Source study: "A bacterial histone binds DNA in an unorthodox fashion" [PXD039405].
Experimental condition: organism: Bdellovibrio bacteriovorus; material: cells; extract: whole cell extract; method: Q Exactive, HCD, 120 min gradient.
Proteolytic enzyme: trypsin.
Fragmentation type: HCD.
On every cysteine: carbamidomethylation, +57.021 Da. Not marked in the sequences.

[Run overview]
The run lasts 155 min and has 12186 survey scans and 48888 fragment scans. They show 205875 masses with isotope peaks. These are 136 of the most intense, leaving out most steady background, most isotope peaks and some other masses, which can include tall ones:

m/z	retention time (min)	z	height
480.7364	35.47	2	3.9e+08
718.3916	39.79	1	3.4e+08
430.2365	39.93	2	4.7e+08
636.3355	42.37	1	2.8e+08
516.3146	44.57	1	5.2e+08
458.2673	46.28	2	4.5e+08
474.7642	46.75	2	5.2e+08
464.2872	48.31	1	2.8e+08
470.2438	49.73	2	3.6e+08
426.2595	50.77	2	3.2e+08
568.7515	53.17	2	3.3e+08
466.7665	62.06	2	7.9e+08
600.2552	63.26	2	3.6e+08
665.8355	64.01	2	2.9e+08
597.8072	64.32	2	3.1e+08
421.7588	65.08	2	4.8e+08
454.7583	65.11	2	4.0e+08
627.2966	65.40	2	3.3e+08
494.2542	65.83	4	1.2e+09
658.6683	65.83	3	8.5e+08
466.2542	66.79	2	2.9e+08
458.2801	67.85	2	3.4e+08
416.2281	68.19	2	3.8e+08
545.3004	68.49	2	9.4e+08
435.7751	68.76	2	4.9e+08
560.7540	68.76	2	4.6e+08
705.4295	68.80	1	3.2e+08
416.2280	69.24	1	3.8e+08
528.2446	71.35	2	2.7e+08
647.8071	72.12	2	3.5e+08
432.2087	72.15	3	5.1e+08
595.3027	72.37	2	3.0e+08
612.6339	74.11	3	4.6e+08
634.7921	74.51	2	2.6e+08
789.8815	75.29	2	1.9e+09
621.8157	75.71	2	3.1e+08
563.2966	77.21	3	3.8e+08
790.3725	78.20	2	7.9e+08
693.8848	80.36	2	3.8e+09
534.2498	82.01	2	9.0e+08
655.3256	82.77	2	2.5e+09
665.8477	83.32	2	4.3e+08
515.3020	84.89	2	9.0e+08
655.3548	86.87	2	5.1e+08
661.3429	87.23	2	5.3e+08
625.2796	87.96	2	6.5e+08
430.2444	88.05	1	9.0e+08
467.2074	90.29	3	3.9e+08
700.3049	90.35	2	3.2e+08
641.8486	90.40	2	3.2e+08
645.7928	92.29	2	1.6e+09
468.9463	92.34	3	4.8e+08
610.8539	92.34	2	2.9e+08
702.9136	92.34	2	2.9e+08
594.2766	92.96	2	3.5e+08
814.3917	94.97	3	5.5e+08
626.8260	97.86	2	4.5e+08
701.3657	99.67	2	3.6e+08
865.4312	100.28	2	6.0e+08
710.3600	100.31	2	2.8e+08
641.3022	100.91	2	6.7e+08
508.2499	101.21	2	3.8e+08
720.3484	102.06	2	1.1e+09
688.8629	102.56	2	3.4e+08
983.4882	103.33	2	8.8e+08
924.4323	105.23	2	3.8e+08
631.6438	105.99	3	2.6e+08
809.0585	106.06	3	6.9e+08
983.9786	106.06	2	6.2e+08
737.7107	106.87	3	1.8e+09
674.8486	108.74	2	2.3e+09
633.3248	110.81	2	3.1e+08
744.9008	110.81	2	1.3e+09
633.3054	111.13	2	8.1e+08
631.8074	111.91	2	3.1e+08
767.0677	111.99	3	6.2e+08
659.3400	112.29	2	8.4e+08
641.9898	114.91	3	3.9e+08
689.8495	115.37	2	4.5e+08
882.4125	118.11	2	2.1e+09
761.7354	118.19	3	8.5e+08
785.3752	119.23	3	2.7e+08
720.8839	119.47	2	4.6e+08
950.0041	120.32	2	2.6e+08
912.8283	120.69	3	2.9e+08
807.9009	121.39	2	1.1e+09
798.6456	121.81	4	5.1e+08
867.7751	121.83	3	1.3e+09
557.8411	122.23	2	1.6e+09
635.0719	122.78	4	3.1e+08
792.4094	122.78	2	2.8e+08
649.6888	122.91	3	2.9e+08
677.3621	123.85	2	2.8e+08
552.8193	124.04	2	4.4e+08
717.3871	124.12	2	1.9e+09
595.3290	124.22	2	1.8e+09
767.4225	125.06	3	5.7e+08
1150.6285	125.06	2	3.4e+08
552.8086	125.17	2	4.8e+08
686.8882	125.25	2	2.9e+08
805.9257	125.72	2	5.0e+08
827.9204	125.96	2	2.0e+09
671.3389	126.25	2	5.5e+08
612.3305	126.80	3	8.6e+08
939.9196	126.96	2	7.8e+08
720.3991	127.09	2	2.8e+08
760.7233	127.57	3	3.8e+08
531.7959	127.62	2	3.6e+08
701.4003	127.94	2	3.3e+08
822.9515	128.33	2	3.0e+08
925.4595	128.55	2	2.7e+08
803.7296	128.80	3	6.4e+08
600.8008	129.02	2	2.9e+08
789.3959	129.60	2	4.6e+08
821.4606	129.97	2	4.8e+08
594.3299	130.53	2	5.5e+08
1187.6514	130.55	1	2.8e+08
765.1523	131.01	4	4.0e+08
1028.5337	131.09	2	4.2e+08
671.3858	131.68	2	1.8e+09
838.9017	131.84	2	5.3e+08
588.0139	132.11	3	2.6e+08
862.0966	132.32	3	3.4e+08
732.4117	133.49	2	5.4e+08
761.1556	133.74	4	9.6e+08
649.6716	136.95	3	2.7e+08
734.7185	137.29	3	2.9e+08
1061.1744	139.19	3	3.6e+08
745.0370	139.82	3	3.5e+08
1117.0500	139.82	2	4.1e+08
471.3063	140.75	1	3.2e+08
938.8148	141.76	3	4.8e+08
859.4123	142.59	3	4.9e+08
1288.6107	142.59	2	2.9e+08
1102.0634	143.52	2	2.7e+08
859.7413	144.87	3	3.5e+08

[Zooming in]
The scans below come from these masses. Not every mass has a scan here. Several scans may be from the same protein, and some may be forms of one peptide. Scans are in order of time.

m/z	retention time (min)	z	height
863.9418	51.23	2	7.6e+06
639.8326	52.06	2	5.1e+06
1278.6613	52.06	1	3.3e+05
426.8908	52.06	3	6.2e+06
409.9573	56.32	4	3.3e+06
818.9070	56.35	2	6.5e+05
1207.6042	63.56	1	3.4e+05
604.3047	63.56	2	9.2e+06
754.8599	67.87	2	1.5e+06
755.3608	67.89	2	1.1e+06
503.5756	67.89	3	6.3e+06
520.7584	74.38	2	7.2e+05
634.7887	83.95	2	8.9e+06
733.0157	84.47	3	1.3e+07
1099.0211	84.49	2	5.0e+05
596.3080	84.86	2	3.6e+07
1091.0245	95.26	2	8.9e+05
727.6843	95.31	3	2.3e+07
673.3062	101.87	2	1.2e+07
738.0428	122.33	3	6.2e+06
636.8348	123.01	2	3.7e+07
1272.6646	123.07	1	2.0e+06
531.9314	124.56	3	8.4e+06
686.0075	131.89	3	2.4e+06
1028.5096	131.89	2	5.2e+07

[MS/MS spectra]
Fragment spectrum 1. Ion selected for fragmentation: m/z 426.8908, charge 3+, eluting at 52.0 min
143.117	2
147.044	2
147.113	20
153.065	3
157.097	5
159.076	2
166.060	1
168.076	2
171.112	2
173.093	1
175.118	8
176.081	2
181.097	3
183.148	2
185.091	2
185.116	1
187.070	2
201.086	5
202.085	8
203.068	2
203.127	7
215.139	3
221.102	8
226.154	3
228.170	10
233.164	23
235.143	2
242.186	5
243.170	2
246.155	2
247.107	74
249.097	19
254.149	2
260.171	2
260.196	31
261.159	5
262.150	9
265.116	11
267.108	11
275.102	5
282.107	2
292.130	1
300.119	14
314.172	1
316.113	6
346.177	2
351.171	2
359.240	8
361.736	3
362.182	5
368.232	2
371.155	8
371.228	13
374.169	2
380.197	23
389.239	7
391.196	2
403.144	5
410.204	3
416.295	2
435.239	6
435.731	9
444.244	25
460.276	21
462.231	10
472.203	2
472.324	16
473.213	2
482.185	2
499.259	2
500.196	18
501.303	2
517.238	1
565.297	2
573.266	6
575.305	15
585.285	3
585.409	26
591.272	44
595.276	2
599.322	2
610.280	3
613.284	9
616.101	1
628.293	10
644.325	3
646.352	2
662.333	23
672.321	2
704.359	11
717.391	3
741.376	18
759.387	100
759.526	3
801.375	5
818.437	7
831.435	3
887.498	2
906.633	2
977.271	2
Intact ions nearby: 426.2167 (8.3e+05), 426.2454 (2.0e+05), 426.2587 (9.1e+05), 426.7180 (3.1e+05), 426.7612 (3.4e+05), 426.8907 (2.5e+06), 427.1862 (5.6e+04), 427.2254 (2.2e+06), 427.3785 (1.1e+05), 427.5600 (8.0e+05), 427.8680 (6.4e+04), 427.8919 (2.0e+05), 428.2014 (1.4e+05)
Hits: {"EYVKPSDAELK": "99%"}
Matched peaks: 759.39 y7, 260.20 y2, 444.24 y8++, 662.33 y6, 380.20 y7++, 460.28 y4, 147.11 y1, 741.38 y7-H2O, 500.20 int PSDAE, 575.31 y5, 300.12 int PSD, 371.23 y3-H2O, 265.12 a2, 704.36 b6, 228.17 int VK, 435.73 y8-NH3++, 613.28 int PSDAEL, 371.16 int PSDA, 389.24 y3, 316.11 int DAE, 435.24 y8-H2O++, 201.09 int AE, 275.10 b2-H2O, 242.19 y2-H2O, 157.10 int PS-CO, 801.38 b7-H2O, 403.14 int SDAE, 226.15 int KP, 644.33 y6-H2O, 282.11 int PSD-H2O, 243.17 y2-NH3, 599.32 b5-H2O, 185.09 int PS, 159.08 int DA-CO, 374.17 b3-H2O, 187.07 int DA, 173.09 int AE-CO, 314.17 int AEL
Another precursor seems to contribute: YQAVTADDIKR [z=3] - 175.12 y1, 292.13 b2, 416.30 y3, 462.23 b4, 646.35 y5, 717.39 y6, 818.44 y7

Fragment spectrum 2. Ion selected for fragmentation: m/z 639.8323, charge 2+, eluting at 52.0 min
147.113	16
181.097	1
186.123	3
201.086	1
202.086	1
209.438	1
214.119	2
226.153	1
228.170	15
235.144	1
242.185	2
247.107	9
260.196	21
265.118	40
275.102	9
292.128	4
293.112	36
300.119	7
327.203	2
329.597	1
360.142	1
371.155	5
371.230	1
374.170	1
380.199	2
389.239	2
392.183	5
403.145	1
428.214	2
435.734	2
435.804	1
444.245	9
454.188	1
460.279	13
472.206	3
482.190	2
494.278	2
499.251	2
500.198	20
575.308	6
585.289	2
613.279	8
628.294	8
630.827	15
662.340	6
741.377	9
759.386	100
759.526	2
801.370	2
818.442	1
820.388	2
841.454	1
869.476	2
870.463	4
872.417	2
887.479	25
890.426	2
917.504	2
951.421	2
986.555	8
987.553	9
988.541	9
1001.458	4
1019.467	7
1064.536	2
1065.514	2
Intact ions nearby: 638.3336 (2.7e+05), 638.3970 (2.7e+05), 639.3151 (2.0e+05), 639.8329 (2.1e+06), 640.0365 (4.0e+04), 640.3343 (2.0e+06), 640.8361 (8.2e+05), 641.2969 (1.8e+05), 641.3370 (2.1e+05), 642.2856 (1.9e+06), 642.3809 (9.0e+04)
The same neutral mass as scan 1, in a different charge state and at about the same time. The peaks in common include scan 1's y2, y3, y4, y5, y6, y7, y7++ and y8++.
Hits: {"EYVKPSDAELK": "99%"}
Matched peaks: 759.39 y7, 265.12 a2, 293.11 b2, 887.48 y8, 260.20 y2, 500.20 int PSDAE, 147.11 y1, 228.17 int VK, 630.83 precursor-H2O++, 460.28 y4, 741.38 y7-H2O, 987.55 y9 iso1, 444.25 y8++, 275.10 b2-H2O, 613.28 int PSDAEL, 986.56 y9, 1019.47 b9, 300.12 int PSD, 575.31 y5, 662.34 y6, 392.18 b3, 371.16 int PSDA, 1001.46 b9-H2O, 870.46 y8-NH3, 242.19 y2-H2O, 872.42 b8-H2O, 801.37 b7-H2O, 890.43 b8, 389.24 y3, 869.48 y8-H2O, 435.73 y8-NH3++, 380.20 y7++, 428.21 int KPSD, 371.23 y3-H2O, 201.09 int AE, 374.17 b3-H2O, 226.15 int KP, 403.15 int SDAE

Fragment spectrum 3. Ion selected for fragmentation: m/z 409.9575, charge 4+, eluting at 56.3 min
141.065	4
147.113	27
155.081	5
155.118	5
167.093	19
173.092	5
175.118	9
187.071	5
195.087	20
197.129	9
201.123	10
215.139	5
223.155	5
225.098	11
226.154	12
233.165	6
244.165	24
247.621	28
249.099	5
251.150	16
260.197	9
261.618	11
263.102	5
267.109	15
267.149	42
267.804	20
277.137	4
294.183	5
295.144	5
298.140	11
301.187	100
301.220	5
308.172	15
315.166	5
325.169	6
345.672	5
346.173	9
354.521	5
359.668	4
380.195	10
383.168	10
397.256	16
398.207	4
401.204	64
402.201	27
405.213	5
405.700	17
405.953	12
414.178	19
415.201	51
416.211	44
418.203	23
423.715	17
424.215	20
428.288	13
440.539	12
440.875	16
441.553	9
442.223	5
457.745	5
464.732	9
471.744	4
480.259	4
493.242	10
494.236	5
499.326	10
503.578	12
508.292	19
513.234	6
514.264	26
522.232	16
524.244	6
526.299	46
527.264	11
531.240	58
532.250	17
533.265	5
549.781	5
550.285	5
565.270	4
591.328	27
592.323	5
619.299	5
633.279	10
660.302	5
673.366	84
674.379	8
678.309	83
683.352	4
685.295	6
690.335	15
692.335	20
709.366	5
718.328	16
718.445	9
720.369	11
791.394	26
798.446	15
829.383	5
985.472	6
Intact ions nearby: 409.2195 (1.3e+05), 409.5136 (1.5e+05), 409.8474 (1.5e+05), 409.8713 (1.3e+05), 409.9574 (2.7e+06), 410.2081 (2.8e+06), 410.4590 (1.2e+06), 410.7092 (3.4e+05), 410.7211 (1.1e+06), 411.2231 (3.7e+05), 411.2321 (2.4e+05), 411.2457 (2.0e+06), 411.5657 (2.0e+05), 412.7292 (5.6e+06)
Hits: {"KADSHLGHLFDDGPK": "99%"}
Matched peaks: 301.19 y3, 678.31 y6, 531.24 y5, 415.20 b8-NH3++, 416.21 y4, 147.11 y1, 402.20 b4, 791.39 y7, 244.17 y2, 692.34 b7-NH3, 195.09 int GH, 167.09 int GH-CO, 423.72 b8++, 405.70 precursor-NH3++++, 522.23 b5-NH3, 251.15 int HL, 308.17 int HLG, 503.58 y14+++, 405.95 precursor-NH3++++ iso1, 226.15 y2-H2O, 261.62 b5-NH3++, 298.14 b3-NH3, 225.10 int SH, 493.24 y9++, 441.55 y12+++, 346.17 b7-H2O++, 464.73 y8++, 985.47 y9, 513.23 y5-H2O, 187.07 int AD, 829.38 b8-NH3, 550.29 y10++ iso1, 709.37 b7, 223.16 int HL-CO, 263.10 int FD, 315.17 b3, 660.30 y6-H2O, 549.78 y10++, 155.08 int GP, 471.74 b9-NH3++, 398.21 y4-H2O, 480.26 b9++

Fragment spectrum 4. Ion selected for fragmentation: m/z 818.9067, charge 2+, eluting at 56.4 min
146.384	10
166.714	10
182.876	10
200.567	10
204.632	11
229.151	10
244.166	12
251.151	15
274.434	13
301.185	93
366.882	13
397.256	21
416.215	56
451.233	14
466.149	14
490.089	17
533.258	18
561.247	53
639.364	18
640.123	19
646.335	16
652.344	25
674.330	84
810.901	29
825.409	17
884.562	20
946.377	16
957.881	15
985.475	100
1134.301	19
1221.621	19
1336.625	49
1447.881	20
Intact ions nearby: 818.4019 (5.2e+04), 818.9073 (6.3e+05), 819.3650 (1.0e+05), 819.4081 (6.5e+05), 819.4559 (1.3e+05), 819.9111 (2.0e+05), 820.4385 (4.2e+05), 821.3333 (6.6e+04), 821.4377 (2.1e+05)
The same neutral mass as scan 3, in a different charge state and at about the same time. The peaks in common include scan 3's y2, y3, y4 and y9.
Hits: {"KADSHLGHLFDDGPK": "90%"}
Matched peaks: 985.48 y9, 301.19 y3, 416.22 y4, 1336.63 b12, 652.34 b6, 1221.62 b11, 251.15 int HL, 244.17 y2

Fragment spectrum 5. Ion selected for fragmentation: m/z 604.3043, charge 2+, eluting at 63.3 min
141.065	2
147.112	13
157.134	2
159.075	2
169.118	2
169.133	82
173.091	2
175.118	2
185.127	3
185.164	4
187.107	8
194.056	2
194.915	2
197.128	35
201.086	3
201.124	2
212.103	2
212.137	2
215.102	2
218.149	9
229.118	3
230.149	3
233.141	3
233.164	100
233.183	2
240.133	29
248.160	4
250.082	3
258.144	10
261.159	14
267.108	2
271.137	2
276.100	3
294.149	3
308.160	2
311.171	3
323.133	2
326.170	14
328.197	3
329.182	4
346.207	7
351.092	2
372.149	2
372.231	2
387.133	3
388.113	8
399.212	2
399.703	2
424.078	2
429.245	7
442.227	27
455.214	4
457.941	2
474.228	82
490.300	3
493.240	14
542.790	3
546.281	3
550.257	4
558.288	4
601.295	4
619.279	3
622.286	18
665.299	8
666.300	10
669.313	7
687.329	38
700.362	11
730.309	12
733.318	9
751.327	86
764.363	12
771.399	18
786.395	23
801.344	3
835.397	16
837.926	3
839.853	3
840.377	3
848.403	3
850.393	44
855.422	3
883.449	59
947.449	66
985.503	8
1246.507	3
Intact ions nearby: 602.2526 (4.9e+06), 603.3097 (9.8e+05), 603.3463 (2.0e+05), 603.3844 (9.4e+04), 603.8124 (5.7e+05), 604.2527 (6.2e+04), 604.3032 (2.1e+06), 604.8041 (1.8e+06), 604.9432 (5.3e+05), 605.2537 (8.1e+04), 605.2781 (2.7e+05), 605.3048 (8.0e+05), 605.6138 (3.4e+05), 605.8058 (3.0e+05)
Hits: {"FIPVEEM[Oxidation]QAK": "99%"}
Matched peaks: 233.16 a2, 751.33 y6, 169.13 int PV-CO, 474.23 y8++, 947.45 y8, 883.45 y8-CH4SO, 850.39 y7, 687.33 y6-CH4SO, 197.13 int PV, 442.23 y8-CH4SO++, 786.40 y7-CH4SO, 622.29 y5, 493.24 y4, 261.16 b2, 326.17 int PVE, 147.11 y1, 730.31 int PVEEM[Oxidation]Q, 218.15 y2, 733.32 y6-H2O, 346.21 y3, 429.25 y4-CH4SO, 329.18 y3-NH3, 558.29 y5-CH4SO, 455.21 int PVEE, 276.10 int M[Oxidation]Q, 328.20 y3-H2O, 229.12 int VE, 201.12 y2-NH3, 308.16 int PVE-H2O

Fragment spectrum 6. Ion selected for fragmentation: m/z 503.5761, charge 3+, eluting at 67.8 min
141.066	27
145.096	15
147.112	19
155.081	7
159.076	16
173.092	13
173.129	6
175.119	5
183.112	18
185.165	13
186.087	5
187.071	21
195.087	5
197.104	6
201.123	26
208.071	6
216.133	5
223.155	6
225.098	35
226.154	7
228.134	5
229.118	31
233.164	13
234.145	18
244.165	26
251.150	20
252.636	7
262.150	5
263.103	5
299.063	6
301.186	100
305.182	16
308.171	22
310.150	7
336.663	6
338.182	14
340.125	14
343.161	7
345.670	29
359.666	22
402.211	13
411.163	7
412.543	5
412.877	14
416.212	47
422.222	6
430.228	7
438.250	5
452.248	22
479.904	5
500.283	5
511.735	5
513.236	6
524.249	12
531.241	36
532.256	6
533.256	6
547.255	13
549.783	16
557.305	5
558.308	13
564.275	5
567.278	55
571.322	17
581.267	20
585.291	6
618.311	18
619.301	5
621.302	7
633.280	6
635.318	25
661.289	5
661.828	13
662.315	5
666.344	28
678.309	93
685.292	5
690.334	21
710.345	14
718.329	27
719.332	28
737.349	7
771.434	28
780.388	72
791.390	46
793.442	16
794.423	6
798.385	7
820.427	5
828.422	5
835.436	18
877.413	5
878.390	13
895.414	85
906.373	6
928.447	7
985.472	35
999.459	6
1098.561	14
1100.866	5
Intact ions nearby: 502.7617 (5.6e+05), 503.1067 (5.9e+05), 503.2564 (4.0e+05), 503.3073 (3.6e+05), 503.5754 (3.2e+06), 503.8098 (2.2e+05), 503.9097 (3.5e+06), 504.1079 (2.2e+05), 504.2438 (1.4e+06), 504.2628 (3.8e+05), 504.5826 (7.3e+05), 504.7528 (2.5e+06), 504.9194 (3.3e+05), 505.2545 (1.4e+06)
Relative to scan 4, the neutral mass is about 128.09 Da lighter. Recurring here: that scan's y2, y3, y4 and y9. Shifted by that mass: scan 4's b6 to 524.25 (b5 here).
Hits: {"ADSHLGHLFDDGPK": "99%"}
Matched peaks: 301.19 y3, 678.31 y6, 416.21 y4, 791.39 y7, 531.24 y5, 985.47 y9, 719.33 y13++, 718.33 b7, 244.17 y2, 359.67 b7++, 308.17 int HLG, 690.33 a7, 187.07 b2, 581.27 b6, 147.11 y1, 618.31 y11++, 549.78 y10++, 159.08 a2, 1098.56 y10, 338.18 int SHL, 340.13 int DSH, 661.83 y12++, 547.26 b10++, 524.25 b5, 411.16 b4, 226.15 y2-H2O, 928.45 y8, 633.28 b12++, 513.24 y5-H2O, 661.29 y6-NH3, 412.54 y11+++

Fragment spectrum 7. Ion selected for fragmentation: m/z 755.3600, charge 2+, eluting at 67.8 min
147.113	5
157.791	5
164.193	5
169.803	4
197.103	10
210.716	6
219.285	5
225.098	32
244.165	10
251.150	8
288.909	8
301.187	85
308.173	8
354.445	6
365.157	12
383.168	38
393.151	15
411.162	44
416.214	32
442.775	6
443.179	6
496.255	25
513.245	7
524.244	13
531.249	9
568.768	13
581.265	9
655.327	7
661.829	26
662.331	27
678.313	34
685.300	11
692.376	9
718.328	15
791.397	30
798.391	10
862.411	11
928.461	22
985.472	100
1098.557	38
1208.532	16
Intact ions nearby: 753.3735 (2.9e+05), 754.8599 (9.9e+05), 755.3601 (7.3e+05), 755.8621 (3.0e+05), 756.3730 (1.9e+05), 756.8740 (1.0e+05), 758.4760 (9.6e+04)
Hits: {"ADSHLGHLFDDGPK at M+1": "99%"}
Matched peaks: 985.47 y9, 301.19 y3, 411.16 b4, 383.17 a4, 1098.56 y10, 678.31 y6, 416.21 y4, 225.10 int SH, 791.40 y7, 662.33 y12++ iso1, 661.83 y12++, 928.46 y8, 1208.53 b11, 393.15 b4-H2O, 718.33 b7, 524.24 b5, 197.10 int SH-CO, 244.17 y2, 581.27 b6, 251.15 int HL, 308.17 int HLG, 513.25 int HLFD, 147.11 y1

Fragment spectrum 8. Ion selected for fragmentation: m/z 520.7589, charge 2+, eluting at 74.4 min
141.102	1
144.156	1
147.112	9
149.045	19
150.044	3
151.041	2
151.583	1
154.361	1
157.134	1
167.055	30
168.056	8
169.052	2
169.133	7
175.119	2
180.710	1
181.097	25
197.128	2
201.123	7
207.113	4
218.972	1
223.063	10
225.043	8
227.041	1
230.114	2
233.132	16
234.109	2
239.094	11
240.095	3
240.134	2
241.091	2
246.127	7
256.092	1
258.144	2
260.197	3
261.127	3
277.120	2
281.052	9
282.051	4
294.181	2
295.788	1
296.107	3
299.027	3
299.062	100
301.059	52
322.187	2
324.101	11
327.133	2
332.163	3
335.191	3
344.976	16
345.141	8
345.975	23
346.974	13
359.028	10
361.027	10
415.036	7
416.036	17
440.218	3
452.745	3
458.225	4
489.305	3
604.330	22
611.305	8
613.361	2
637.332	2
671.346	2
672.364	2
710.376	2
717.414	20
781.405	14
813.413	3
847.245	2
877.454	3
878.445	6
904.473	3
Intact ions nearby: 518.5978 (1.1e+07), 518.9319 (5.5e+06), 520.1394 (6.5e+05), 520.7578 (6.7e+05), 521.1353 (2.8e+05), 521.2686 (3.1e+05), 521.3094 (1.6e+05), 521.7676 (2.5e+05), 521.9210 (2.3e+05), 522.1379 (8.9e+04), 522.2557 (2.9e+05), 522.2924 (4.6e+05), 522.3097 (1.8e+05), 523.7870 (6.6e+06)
Hits: {"YCIN[Deamidated]SAALK": "85%", "anything else": "15%"}
Matched peaks: 604.33 y6, 717.41 y7, 324.10 b2, 147.11 y1, 489.31 y5, 296.11 a2, 260.20 y2

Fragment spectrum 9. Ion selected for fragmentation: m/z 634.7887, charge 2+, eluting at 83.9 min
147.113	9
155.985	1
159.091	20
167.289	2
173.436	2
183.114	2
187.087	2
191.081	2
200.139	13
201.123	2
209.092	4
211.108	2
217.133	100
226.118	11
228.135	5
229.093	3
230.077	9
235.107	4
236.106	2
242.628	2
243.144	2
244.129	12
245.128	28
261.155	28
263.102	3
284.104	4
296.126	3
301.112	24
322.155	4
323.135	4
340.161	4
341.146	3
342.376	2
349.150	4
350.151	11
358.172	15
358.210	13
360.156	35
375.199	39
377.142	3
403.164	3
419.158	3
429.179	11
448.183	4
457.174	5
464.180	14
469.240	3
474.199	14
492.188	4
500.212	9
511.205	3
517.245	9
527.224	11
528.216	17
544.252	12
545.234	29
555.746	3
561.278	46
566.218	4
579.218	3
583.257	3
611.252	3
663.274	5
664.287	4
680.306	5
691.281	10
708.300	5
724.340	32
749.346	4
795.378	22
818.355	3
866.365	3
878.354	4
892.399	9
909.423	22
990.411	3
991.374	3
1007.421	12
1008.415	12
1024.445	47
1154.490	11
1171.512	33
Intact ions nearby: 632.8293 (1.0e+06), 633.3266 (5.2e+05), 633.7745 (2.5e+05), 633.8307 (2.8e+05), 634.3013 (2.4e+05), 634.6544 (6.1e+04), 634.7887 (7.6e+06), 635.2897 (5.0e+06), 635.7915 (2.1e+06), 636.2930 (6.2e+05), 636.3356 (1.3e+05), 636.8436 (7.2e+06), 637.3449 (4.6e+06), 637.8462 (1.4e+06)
Hits: {"PFDNAYWNNK": "99%"}
Matched peaks: 217.13 a2, 1024.45 y8, 561.28 y4, 375.20 y3, 360.16 b3, 1171.51 y9, 724.34 y5, 545.23 b5, 245.13 b2, 261.16 y2, 301.11 int DNA, 909.42 y7, 795.38 y6, 159.09 immonium W, 528.22 b5-NH3, 358.17 y3-NH3, 474.20 b4, 464.18 int DNAY, 1008.42 b8, 1007.42 y8-NH3, 544.25 y4-NH3, 244.13 y2-NH3, 350.15 int YW, 527.22 b5-H2O, 1154.49 y9-NH3, 691.28 b6-NH3, 892.40 y7-NH3, 230.08 int DN, 147.11 y1, 708.30 b6, 680.31 a6, 457.17 b4-NH3, 349.15 int NAY, 448.18 int FDNA, 235.11 int AY, 322.16 int YW-CO, 377.14 int FDN, 263.10 int FD, 990.41 b8-H2O, 229.09 int NN, 243.14 y2-H2O

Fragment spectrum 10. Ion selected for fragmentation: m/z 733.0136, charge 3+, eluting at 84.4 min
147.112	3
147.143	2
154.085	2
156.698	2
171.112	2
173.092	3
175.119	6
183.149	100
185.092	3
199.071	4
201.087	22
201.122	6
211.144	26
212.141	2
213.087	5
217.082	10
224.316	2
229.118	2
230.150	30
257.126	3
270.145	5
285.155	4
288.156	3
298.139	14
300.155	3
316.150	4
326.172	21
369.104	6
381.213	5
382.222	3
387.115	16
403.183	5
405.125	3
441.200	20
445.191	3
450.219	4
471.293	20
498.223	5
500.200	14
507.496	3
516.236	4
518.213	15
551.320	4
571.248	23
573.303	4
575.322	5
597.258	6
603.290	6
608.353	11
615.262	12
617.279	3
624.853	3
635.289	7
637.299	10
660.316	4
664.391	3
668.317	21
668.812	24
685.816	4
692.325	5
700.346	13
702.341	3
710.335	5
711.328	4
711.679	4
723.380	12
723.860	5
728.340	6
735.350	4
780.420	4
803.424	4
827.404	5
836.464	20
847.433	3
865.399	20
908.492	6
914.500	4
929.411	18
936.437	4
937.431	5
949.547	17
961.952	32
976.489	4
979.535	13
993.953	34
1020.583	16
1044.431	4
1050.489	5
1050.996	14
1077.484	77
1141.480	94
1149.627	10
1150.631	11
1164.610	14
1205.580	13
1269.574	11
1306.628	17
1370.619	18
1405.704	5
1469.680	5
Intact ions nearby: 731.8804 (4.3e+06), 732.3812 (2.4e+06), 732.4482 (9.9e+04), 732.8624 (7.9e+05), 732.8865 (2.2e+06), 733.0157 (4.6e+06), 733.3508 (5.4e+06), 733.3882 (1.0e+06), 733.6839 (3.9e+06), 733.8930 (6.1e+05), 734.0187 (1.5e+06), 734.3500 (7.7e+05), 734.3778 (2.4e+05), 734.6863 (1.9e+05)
Hits: {"PIDDSSLVTKPDYEM[Oxidation]SVER": "99%"}
Matched peaks: 183.15 a2, 1141.48 y9, 1077.48 y9-CH4SO, 993.95 y17++, 961.95 y17-CH4SO++, 211.14 b2, 571.25 y9++, 326.17 b3, 865.40 y7-CH4SO, 441.20 b4, 929.41 y7, 1370.62 y11, 1306.63 y11-CH4SO, 298.14 int SVE-H2O, 700.35 a7, 1205.58 y10-CH4SO, 615.26 b6, 1269.57 y10, 637.30 y5, 635.29 y10++, 728.34 b7, 597.26 b6-H2O, 175.12 y1, 603.29 y10-CH4SO++, 827.40 b8, 270.15 int SSL-H2O, 1469.68 y12, 403.18 int DSSL, 710.34 b7-H2O, 1050.49 y18++, 1044.43 y8, 936.44 y16++, 711.68 precursor-CH4SO+++, 685.82 y11++, 316.15 int SVE, 573.30 y5-CH4SO, 735.35 y12++, 702.34 y6-CH4SO, 405.13 int DDSS, 288.16 int SSL

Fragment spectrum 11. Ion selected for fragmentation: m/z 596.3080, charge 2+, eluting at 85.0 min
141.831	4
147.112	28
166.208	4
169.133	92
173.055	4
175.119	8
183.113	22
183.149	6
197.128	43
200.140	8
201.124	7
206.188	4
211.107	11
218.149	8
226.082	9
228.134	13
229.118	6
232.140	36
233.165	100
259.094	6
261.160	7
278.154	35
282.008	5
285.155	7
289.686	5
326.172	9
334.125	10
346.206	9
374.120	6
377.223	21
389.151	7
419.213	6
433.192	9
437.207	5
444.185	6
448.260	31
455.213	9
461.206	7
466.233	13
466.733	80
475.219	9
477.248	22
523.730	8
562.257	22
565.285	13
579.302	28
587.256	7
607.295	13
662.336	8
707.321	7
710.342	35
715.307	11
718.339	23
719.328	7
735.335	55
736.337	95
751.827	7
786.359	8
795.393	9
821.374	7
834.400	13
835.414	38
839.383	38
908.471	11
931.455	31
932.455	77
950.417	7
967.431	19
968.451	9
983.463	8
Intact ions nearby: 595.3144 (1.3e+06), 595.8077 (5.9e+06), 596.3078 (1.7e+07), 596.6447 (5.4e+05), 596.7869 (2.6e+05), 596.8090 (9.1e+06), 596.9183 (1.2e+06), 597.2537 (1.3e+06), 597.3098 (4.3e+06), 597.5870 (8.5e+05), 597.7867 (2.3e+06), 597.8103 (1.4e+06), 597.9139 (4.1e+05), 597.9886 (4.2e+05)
Compared with scan 5, the neutral mass is about 15.99 Da lighter. Shared peaks include that scan's b2, y1, y2 and y3. Moved by the same mass, divided by the ion's charge: that scan's y4 to 477.25, y6 to 735.34, y7 to 834.40, y8 to 931.46, y8++ to 466.23.
Hits: {"FIPVEEMQAK": "99%"}
Matched peaks: 233.17 a2, 735.34 y6, 931.46 y8, 147.11 y1, 477.25 y4, 834.40 y7, 466.23 y8++, 346.21 y3, 326.17 int PVE, 455.21 int PVEE, 218.15 y2, 200.14 y2-H2O, 389.15 int EMQ, 261.16 b2, 201.12 y2-NH3

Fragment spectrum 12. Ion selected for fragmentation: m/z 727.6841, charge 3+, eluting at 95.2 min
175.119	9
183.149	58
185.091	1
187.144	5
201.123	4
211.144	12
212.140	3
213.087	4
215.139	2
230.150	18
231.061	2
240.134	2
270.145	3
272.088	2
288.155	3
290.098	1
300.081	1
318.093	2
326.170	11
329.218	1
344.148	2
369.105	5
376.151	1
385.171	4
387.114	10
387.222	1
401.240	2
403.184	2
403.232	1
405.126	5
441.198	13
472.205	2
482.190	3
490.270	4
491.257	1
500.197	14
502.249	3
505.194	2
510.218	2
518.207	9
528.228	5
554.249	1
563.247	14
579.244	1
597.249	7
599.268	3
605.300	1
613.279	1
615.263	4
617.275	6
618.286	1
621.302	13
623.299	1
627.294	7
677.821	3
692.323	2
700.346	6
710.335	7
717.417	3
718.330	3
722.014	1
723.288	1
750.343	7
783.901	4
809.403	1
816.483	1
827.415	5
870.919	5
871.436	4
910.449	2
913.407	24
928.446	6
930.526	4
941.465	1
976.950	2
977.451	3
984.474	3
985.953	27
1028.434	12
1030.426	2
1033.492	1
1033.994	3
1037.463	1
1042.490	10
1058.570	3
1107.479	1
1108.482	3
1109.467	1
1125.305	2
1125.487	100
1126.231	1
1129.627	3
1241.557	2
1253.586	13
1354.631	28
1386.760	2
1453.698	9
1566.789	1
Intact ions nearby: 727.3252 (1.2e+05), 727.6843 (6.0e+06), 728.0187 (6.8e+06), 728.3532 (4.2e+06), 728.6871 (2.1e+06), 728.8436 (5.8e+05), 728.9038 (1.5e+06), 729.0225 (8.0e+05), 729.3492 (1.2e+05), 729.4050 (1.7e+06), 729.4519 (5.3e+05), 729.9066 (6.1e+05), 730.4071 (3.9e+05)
Compared with scan 10, the neutral mass is about 15.99 Da lighter. The peaks in common include that scan's b2, b3, b4, b6, b8 and y1. Shifted by that mass, divided by the ion's charge: that scan's y5 to 621.30, y7 to 913.41, y8 to 1028.43, y9 to 1125.49, y9++ to 563.25.
Hits: {"PIDDSSLVTKPDYEMSVER": "99%"}
Matched peaks: 1125.49 y9, 183.15 a2, 1354.63 y11, 985.95 y17++, 913.41 y7, 230.15 int TK, 563.25 y9++, 441.20 b4, 1253.59 y10, 621.30 y5, 211.14 b2, 1028.43 y8, 326.17 b3, 1042.49 y18++, 1453.70 y12, 175.12 y1, 597.25 b6-H2O, 710.34 b7-H2O, 627.29 y10++, 750.34 y6, 870.92 y15++, 827.42 b8, 528.23 b5, 405.13 int DDSS, 201.12 int SL, 615.26 b6, 213.09 int PD, 783.90 y13++, 677.82 y11++, 977.45 y17-NH3++, 212.14 int TK-H2O, 288.16 int SSL, 270.15 int SSL-H2O, 1033.99 y18-NH3++, 910.45 b9-H2O, 403.18 int DSSL, 976.95 y17-H2O++, 510.22 b5-H2O, 272.09 int DSS-H2O, 505.19 int PDYE, 318.09 int DDS, 401.24 int SLVT, 231.06 int DD, 344.15 int IDD, 300.08 int DDS-H2O, 722.01 precursor-NH3+++, 1033.49 y18-H2O++, 1107.48 y9-H2O, 376.15 int PDY, 809.40 b8-H2O, 185.09 int PD-CO, 403.23 y3, 290.10 int DSS, 329.22 int VTK, 618.29 y10-H2O++, 387.22 int SSLV, 554.25 y9-H2O++, 1566.79 y13

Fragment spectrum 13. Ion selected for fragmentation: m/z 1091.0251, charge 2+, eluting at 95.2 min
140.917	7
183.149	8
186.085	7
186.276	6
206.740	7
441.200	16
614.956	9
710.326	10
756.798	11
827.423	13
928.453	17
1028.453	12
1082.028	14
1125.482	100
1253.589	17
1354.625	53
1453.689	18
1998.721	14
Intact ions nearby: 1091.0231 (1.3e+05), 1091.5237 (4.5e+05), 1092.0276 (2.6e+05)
The same neutral mass as scan 12, in a different charge state and at about the same time. Recurring here: scan 12's b4, b8, y8, y9, y10, y11 and y12.
Hits: {"PIDDSSLVTKPDYEMSVER": "90%"}
Matched peaks: 1125.48 y9, 1354.63 y11, 1453.69 y12, 1253.59 y10, 928.45 b9, 441.20 b4, 1082.03 precursor-H2O++, 827.42 b8, 1028.45 y8, 710.33 b7-H2O, 183.15 a2

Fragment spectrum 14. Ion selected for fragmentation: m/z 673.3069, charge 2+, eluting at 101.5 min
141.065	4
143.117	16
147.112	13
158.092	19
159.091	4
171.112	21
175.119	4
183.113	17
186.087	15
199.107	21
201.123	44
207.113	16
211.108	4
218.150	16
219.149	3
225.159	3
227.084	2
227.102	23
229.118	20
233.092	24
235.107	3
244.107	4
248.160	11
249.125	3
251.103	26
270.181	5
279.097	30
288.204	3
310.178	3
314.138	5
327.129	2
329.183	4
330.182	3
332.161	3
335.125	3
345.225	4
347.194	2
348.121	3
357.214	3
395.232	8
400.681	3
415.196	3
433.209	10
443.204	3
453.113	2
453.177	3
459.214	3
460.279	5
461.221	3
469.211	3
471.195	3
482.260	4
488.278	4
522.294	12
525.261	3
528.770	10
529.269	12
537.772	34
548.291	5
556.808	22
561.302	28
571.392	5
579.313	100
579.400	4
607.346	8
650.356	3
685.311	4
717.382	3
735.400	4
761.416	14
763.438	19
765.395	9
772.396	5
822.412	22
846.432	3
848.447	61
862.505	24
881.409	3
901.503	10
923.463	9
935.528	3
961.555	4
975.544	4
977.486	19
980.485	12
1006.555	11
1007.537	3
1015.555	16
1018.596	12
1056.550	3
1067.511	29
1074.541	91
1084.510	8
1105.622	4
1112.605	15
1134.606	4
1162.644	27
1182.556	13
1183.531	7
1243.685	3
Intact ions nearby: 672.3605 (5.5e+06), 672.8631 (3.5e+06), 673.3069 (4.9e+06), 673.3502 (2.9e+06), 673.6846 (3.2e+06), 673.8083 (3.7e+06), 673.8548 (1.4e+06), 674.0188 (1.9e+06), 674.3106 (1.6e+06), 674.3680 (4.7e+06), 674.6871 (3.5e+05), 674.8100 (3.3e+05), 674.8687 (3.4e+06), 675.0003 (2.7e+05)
Hits: {"YDSGTGWPSFTK": "99%"}
Matched peaks: 579.31 y5, 279.10 b2, 1067.51 y10, 561.30 y5-H2O, 251.10 a2, 822.41 y7, 1182.56 y11, 147.11 y1, 980.49 y9, 248.16 y2, 433.21 int PSFT, 923.46 y8, 765.40 y6, 395.23 y3, 159.09 immonium W, 482.26 y4, 348.12 b3-H2O, 332.16 int PSF, 525.26 y10-H2O++
Another precursor seems to contribute: EVVFTGNHQASIQFLEAK [z=3] - 218.15 y2, 229.12 b2, 347.19 y3, 460.28 y4, 607.35 y5, 735.40 y6, 1006.56 y9

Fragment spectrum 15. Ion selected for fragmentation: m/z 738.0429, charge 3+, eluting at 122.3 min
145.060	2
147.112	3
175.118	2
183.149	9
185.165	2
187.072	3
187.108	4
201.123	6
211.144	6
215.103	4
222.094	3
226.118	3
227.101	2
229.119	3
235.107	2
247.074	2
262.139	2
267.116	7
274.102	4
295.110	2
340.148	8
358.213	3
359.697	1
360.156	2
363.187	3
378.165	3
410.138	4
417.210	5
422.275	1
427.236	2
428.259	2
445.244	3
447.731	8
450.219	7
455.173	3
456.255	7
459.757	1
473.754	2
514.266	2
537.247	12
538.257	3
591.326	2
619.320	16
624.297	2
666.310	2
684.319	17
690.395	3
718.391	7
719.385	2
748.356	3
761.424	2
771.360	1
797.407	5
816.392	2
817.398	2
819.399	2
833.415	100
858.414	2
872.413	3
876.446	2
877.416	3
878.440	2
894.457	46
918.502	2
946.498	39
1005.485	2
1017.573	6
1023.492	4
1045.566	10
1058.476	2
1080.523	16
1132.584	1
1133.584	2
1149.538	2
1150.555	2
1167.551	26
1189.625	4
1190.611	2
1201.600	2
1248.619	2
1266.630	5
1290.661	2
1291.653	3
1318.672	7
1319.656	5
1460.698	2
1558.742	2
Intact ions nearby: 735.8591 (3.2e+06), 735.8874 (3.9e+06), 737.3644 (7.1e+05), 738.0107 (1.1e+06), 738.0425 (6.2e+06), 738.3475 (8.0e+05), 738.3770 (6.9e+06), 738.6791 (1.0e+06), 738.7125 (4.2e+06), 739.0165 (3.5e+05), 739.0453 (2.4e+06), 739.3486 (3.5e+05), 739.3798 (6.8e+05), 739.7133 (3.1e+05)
Hits: {"REGIYVDIVSGEPLFSSTDK": "99%"}
Matched peaks: 833.42 b7, 894.46 y8, 946.50 b8, 1167.55 y11, 684.32 y6, 619.32 b5, 1080.52 y10, 537.25 y5, 1045.57 b9, 183.15 int PL-CO, 447.73 y8++, 456.26 b4, 718.39 b6, 1318.67 b12, 450.22 y4, 1017.57 a9, 201.12 int DI-CO, 211.14 int PL, 1266.63 y12, 417.21 b7++, 797.41 y7, 274.10 int SGE, 1189.63 b11, 187.11 int VS, 1023.49 y9, 215.10 int VD, 187.07 int EG, 378.17 int YVD, 229.12 int DI, 1291.65 a12 iso1, 358.21 int PLF, 445.24 int PLFS, 363.19 y3, 147.11 y1, 877.42 y8-NH3, 690.40 a6, 473.75 b8++, 262.14 y2, 1290.66 a12, 876.45 y8-H2O, 145.06 int SG, 817.40 b7-NH3 iso1, 816.39 b7-NH3, 918.50 a8, 591.33 a5, 428.26 a4, 235.11 int FS, 666.31 y6-H2O, 1005.49 y9-H2O, 1149.54 y11-H2O, 1248.62 y12-H2O, 227.10 int EP, 1132.58 b10, 359.70 b6++

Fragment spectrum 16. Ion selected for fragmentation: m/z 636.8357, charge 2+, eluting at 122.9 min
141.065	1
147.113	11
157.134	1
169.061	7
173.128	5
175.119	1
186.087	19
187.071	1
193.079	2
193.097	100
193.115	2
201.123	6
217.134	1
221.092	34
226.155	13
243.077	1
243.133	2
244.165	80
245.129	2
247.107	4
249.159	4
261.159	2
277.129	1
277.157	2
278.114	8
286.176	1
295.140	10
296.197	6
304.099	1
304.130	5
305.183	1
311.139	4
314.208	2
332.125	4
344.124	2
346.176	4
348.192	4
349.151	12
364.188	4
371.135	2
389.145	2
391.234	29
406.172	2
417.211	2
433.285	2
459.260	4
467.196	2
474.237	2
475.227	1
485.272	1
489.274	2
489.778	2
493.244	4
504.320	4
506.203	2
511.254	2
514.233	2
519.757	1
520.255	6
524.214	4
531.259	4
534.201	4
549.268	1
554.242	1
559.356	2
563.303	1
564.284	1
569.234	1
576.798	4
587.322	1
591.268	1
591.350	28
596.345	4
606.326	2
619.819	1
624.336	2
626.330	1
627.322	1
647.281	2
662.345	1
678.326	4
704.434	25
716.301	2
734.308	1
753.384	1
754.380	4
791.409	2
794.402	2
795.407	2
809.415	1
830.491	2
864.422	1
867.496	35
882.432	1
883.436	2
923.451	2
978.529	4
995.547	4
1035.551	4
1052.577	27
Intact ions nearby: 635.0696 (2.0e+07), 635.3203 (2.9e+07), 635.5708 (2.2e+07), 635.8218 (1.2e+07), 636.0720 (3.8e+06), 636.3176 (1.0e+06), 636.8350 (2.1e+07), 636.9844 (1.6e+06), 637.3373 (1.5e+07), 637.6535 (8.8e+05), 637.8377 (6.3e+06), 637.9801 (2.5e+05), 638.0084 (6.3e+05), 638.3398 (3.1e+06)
Hits: {"GYGQYLSLFPK": "99%"}
Matched peaks: 193.10 a2, 244.17 y2, 867.50 y7, 221.09 b2, 391.23 y3, 591.35 y5, 1052.58 y9, 704.43 y6, 186.09 int GQ, 226.16 y2-H2O, 349.15 int YGQ, 147.11 y1, 278.11 b3, 201.12 int LS, 296.20 int LSL-H2O, 173.13 int LS-CO, 504.32 y4, 1035.55 y9-NH3, 978.53 y8-NH3, 995.55 y8, 346.18 int YLS-H2O, 249.16 int YL-CO, 348.19 int SLF, 364.19 int YLS, 277.16 int YL, 261.16 int LF, 489.78 y8-H2O++ iso1, 489.27 y8-H2O++, 406.17 b4, 245.13 int FP, 314.21 int LSL, 389.15 b4-NH3, 217.13 int FP-CO, 882.43 b8, 864.42 b8-H2O, 569.23 b5

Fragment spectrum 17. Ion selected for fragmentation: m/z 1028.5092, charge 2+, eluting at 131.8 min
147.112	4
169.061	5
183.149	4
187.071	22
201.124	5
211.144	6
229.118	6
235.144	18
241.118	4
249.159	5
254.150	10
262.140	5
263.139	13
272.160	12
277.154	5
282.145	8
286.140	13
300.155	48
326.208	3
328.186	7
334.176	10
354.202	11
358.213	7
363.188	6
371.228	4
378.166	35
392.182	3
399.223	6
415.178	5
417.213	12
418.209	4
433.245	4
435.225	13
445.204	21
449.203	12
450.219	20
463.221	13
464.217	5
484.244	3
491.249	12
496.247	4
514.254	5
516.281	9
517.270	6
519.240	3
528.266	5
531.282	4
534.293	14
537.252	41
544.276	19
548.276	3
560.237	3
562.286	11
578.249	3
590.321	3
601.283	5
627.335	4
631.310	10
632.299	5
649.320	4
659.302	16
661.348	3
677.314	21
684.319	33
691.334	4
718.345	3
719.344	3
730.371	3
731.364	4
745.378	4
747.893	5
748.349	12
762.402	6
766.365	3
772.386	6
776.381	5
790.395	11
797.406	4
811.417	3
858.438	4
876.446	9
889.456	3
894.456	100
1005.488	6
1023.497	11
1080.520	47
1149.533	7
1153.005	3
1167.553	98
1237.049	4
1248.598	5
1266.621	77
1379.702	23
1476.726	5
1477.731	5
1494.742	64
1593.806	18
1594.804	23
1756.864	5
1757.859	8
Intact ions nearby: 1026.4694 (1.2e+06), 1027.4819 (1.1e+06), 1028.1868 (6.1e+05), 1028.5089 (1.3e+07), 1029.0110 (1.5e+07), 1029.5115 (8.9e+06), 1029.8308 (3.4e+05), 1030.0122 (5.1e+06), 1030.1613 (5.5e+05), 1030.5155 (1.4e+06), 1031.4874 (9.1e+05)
Against scan 15, the neutral mass is about 156.10 Da lighter. Shared peaks include that scan's y5, y6, y7, y8, y9, y10, y11 and y12. Shifted by that mass: scan 15's b4 to 300.16 (b3 here), b5 to 463.22 (b4 here), b6 to 562.29 (b5 here), b7 to 677.31 (b6 here), b8 to 790.40 (b7 here).
Hits: {"EGIYVDIVSGEPLFSSTDK": "99%"}
Matched peaks: 894.46 y8, 1167.55 y11, 1266.62 y12, 1494.74 y14, 300.16 b3, 1080.52 y10, 537.25 y5, 378.17 int YVD, 684.32 y6, 1379.70 y13, 1594.80 y15 iso1, 187.07 b2, 445.20 b4-H2O, 677.31 b6, 450.22 y4, 544.28 b5-H2O, 1593.81 y15, 235.14 int YV-CO, 659.30 b6-H2O, 534.29 a5, 263.14 int YV, 463.22 b4, 435.23 a4, 272.16 a3, 491.25 int IYVD, 790.40 b7, 1023.50 y9, 562.29 b5, 334.18 int GIY, 876.45 y8-H2O, 1757.86 y16 iso1, 282.15 b3-H2O, 328.19 int VDI, 1149.53 y11-H2O, 358.21 int PLF, 211.14 int PL, 762.40 a7, 363.19 y3, 229.12 int DI, 772.39 b7-H2O, 1005.49 y9-H2O, 1477.73 y14-H2O iso1, 1476.73 y14-H2O, 249.16 int IY-CO, 277.15 int IY, 201.12 int DI-CO, 169.06 b2-H2O, 262.14 y2, 1756.86 y16, 183.15 int PL-CO, 147.11 y1, 433.25 int GIYV, 649.32 a6, 797.41 y7, 519.24 y5-H2O

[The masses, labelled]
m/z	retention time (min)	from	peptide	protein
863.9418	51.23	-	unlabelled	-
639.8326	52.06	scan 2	EYVKPSDAELK	peptide-methionine (R)-S-oxide reductase (Q6MN95)
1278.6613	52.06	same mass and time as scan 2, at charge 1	EYVKPSDAELK	peptide-methionine (R)-S-oxide reductase (Q6MN95)
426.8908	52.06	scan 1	EYVKPSDAELK	peptide-methionine (R)-S-oxide reductase (Q6MN95)
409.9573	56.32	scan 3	KADSHLGHLFDDGPK	peptide-methionine (R)-S-oxide reductase (Q6MN95)
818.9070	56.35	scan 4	KADSHLGHLFDDGPK	peptide-methionine (R)-S-oxide reductase (Q6MN95)
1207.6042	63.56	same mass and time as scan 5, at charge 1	FIPVEEM[Oxidation]QAK	peptide-methionine (R)-S-oxide reductase (Q6MN95)
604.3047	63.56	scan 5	FIPVEEM[Oxidation]QAK	peptide-methionine (R)-S-oxide reductase (Q6MN95)
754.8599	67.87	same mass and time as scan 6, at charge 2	ADSHLGHLFDDGPK	peptide-methionine (R)-S-oxide reductase (Q6MN95)
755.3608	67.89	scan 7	ADSHLGHLFDDGPK at M+1	peptide-methionine (R)-S-oxide reductase (Q6MN95)
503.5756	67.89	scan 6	ADSHLGHLFDDGPK	peptide-methionine (R)-S-oxide reductase (Q6MN95)
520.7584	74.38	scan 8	YCIN[Deamidated]SAALK	peptide-methionine (R)-S-oxide reductase (Q6MN95)
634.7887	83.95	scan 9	PFDNAYWNNK	peptide-methionine (R)-S-oxide reductase (Q6MN95)
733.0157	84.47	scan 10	PIDDSSLVTKPDYEM[Oxidation]SVER	peptide-methionine (R)-S-oxide reductase (Q6MN95)
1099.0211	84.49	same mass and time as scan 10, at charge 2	PIDDSSLVTKPDYEM[Oxidation]SVER	peptide-methionine (R)-S-oxide reductase (Q6MN95)
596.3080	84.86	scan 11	FIPVEEMQAK	peptide-methionine (R)-S-oxide reductase (Q6MN95)
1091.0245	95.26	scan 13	PIDDSSLVTKPDYEMSVER	peptide-methionine (R)-S-oxide reductase (Q6MN95)
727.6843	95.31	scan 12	PIDDSSLVTKPDYEMSVER	peptide-methionine (R)-S-oxide reductase (Q6MN95)
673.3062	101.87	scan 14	YDSGTGWPSFTK	peptide-methionine (R)-S-oxide reductase (Q6MN95)
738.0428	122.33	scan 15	REGIYVDIVSGEPLFSSTDK	peptide-methionine (R)-S-oxide reductase (Q6MN95)
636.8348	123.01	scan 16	GYGQYLSLFPK	peptide-methionine (R)-S-oxide reductase (Q6MN95)
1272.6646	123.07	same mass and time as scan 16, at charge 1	GYGQYLSLFPK	peptide-methionine (R)-S-oxide reductase (Q6MN95)
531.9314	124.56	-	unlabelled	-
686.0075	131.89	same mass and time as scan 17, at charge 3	EGIYVDIVSGEPLFSSTDK	peptide-methionine (R)-S-oxide reductase (Q6MN95)
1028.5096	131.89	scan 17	EGIYVDIVSGEPLFSSTDK	peptide-methionine (R)-S-oxide reductase (Q6MN95)

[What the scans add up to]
- Scans 1, 2, 3, 4, 5, 6, 7, 8, 9, 10, 11, 12, 13, 14, 15, 16 and 17: 11 peptides of peptide-methionine (R)-S-oxide reductase (Bd1365, Q6MN95). These scans cover residues 22-32, 51-111, 118-132 and 139-168 of its 175 residues.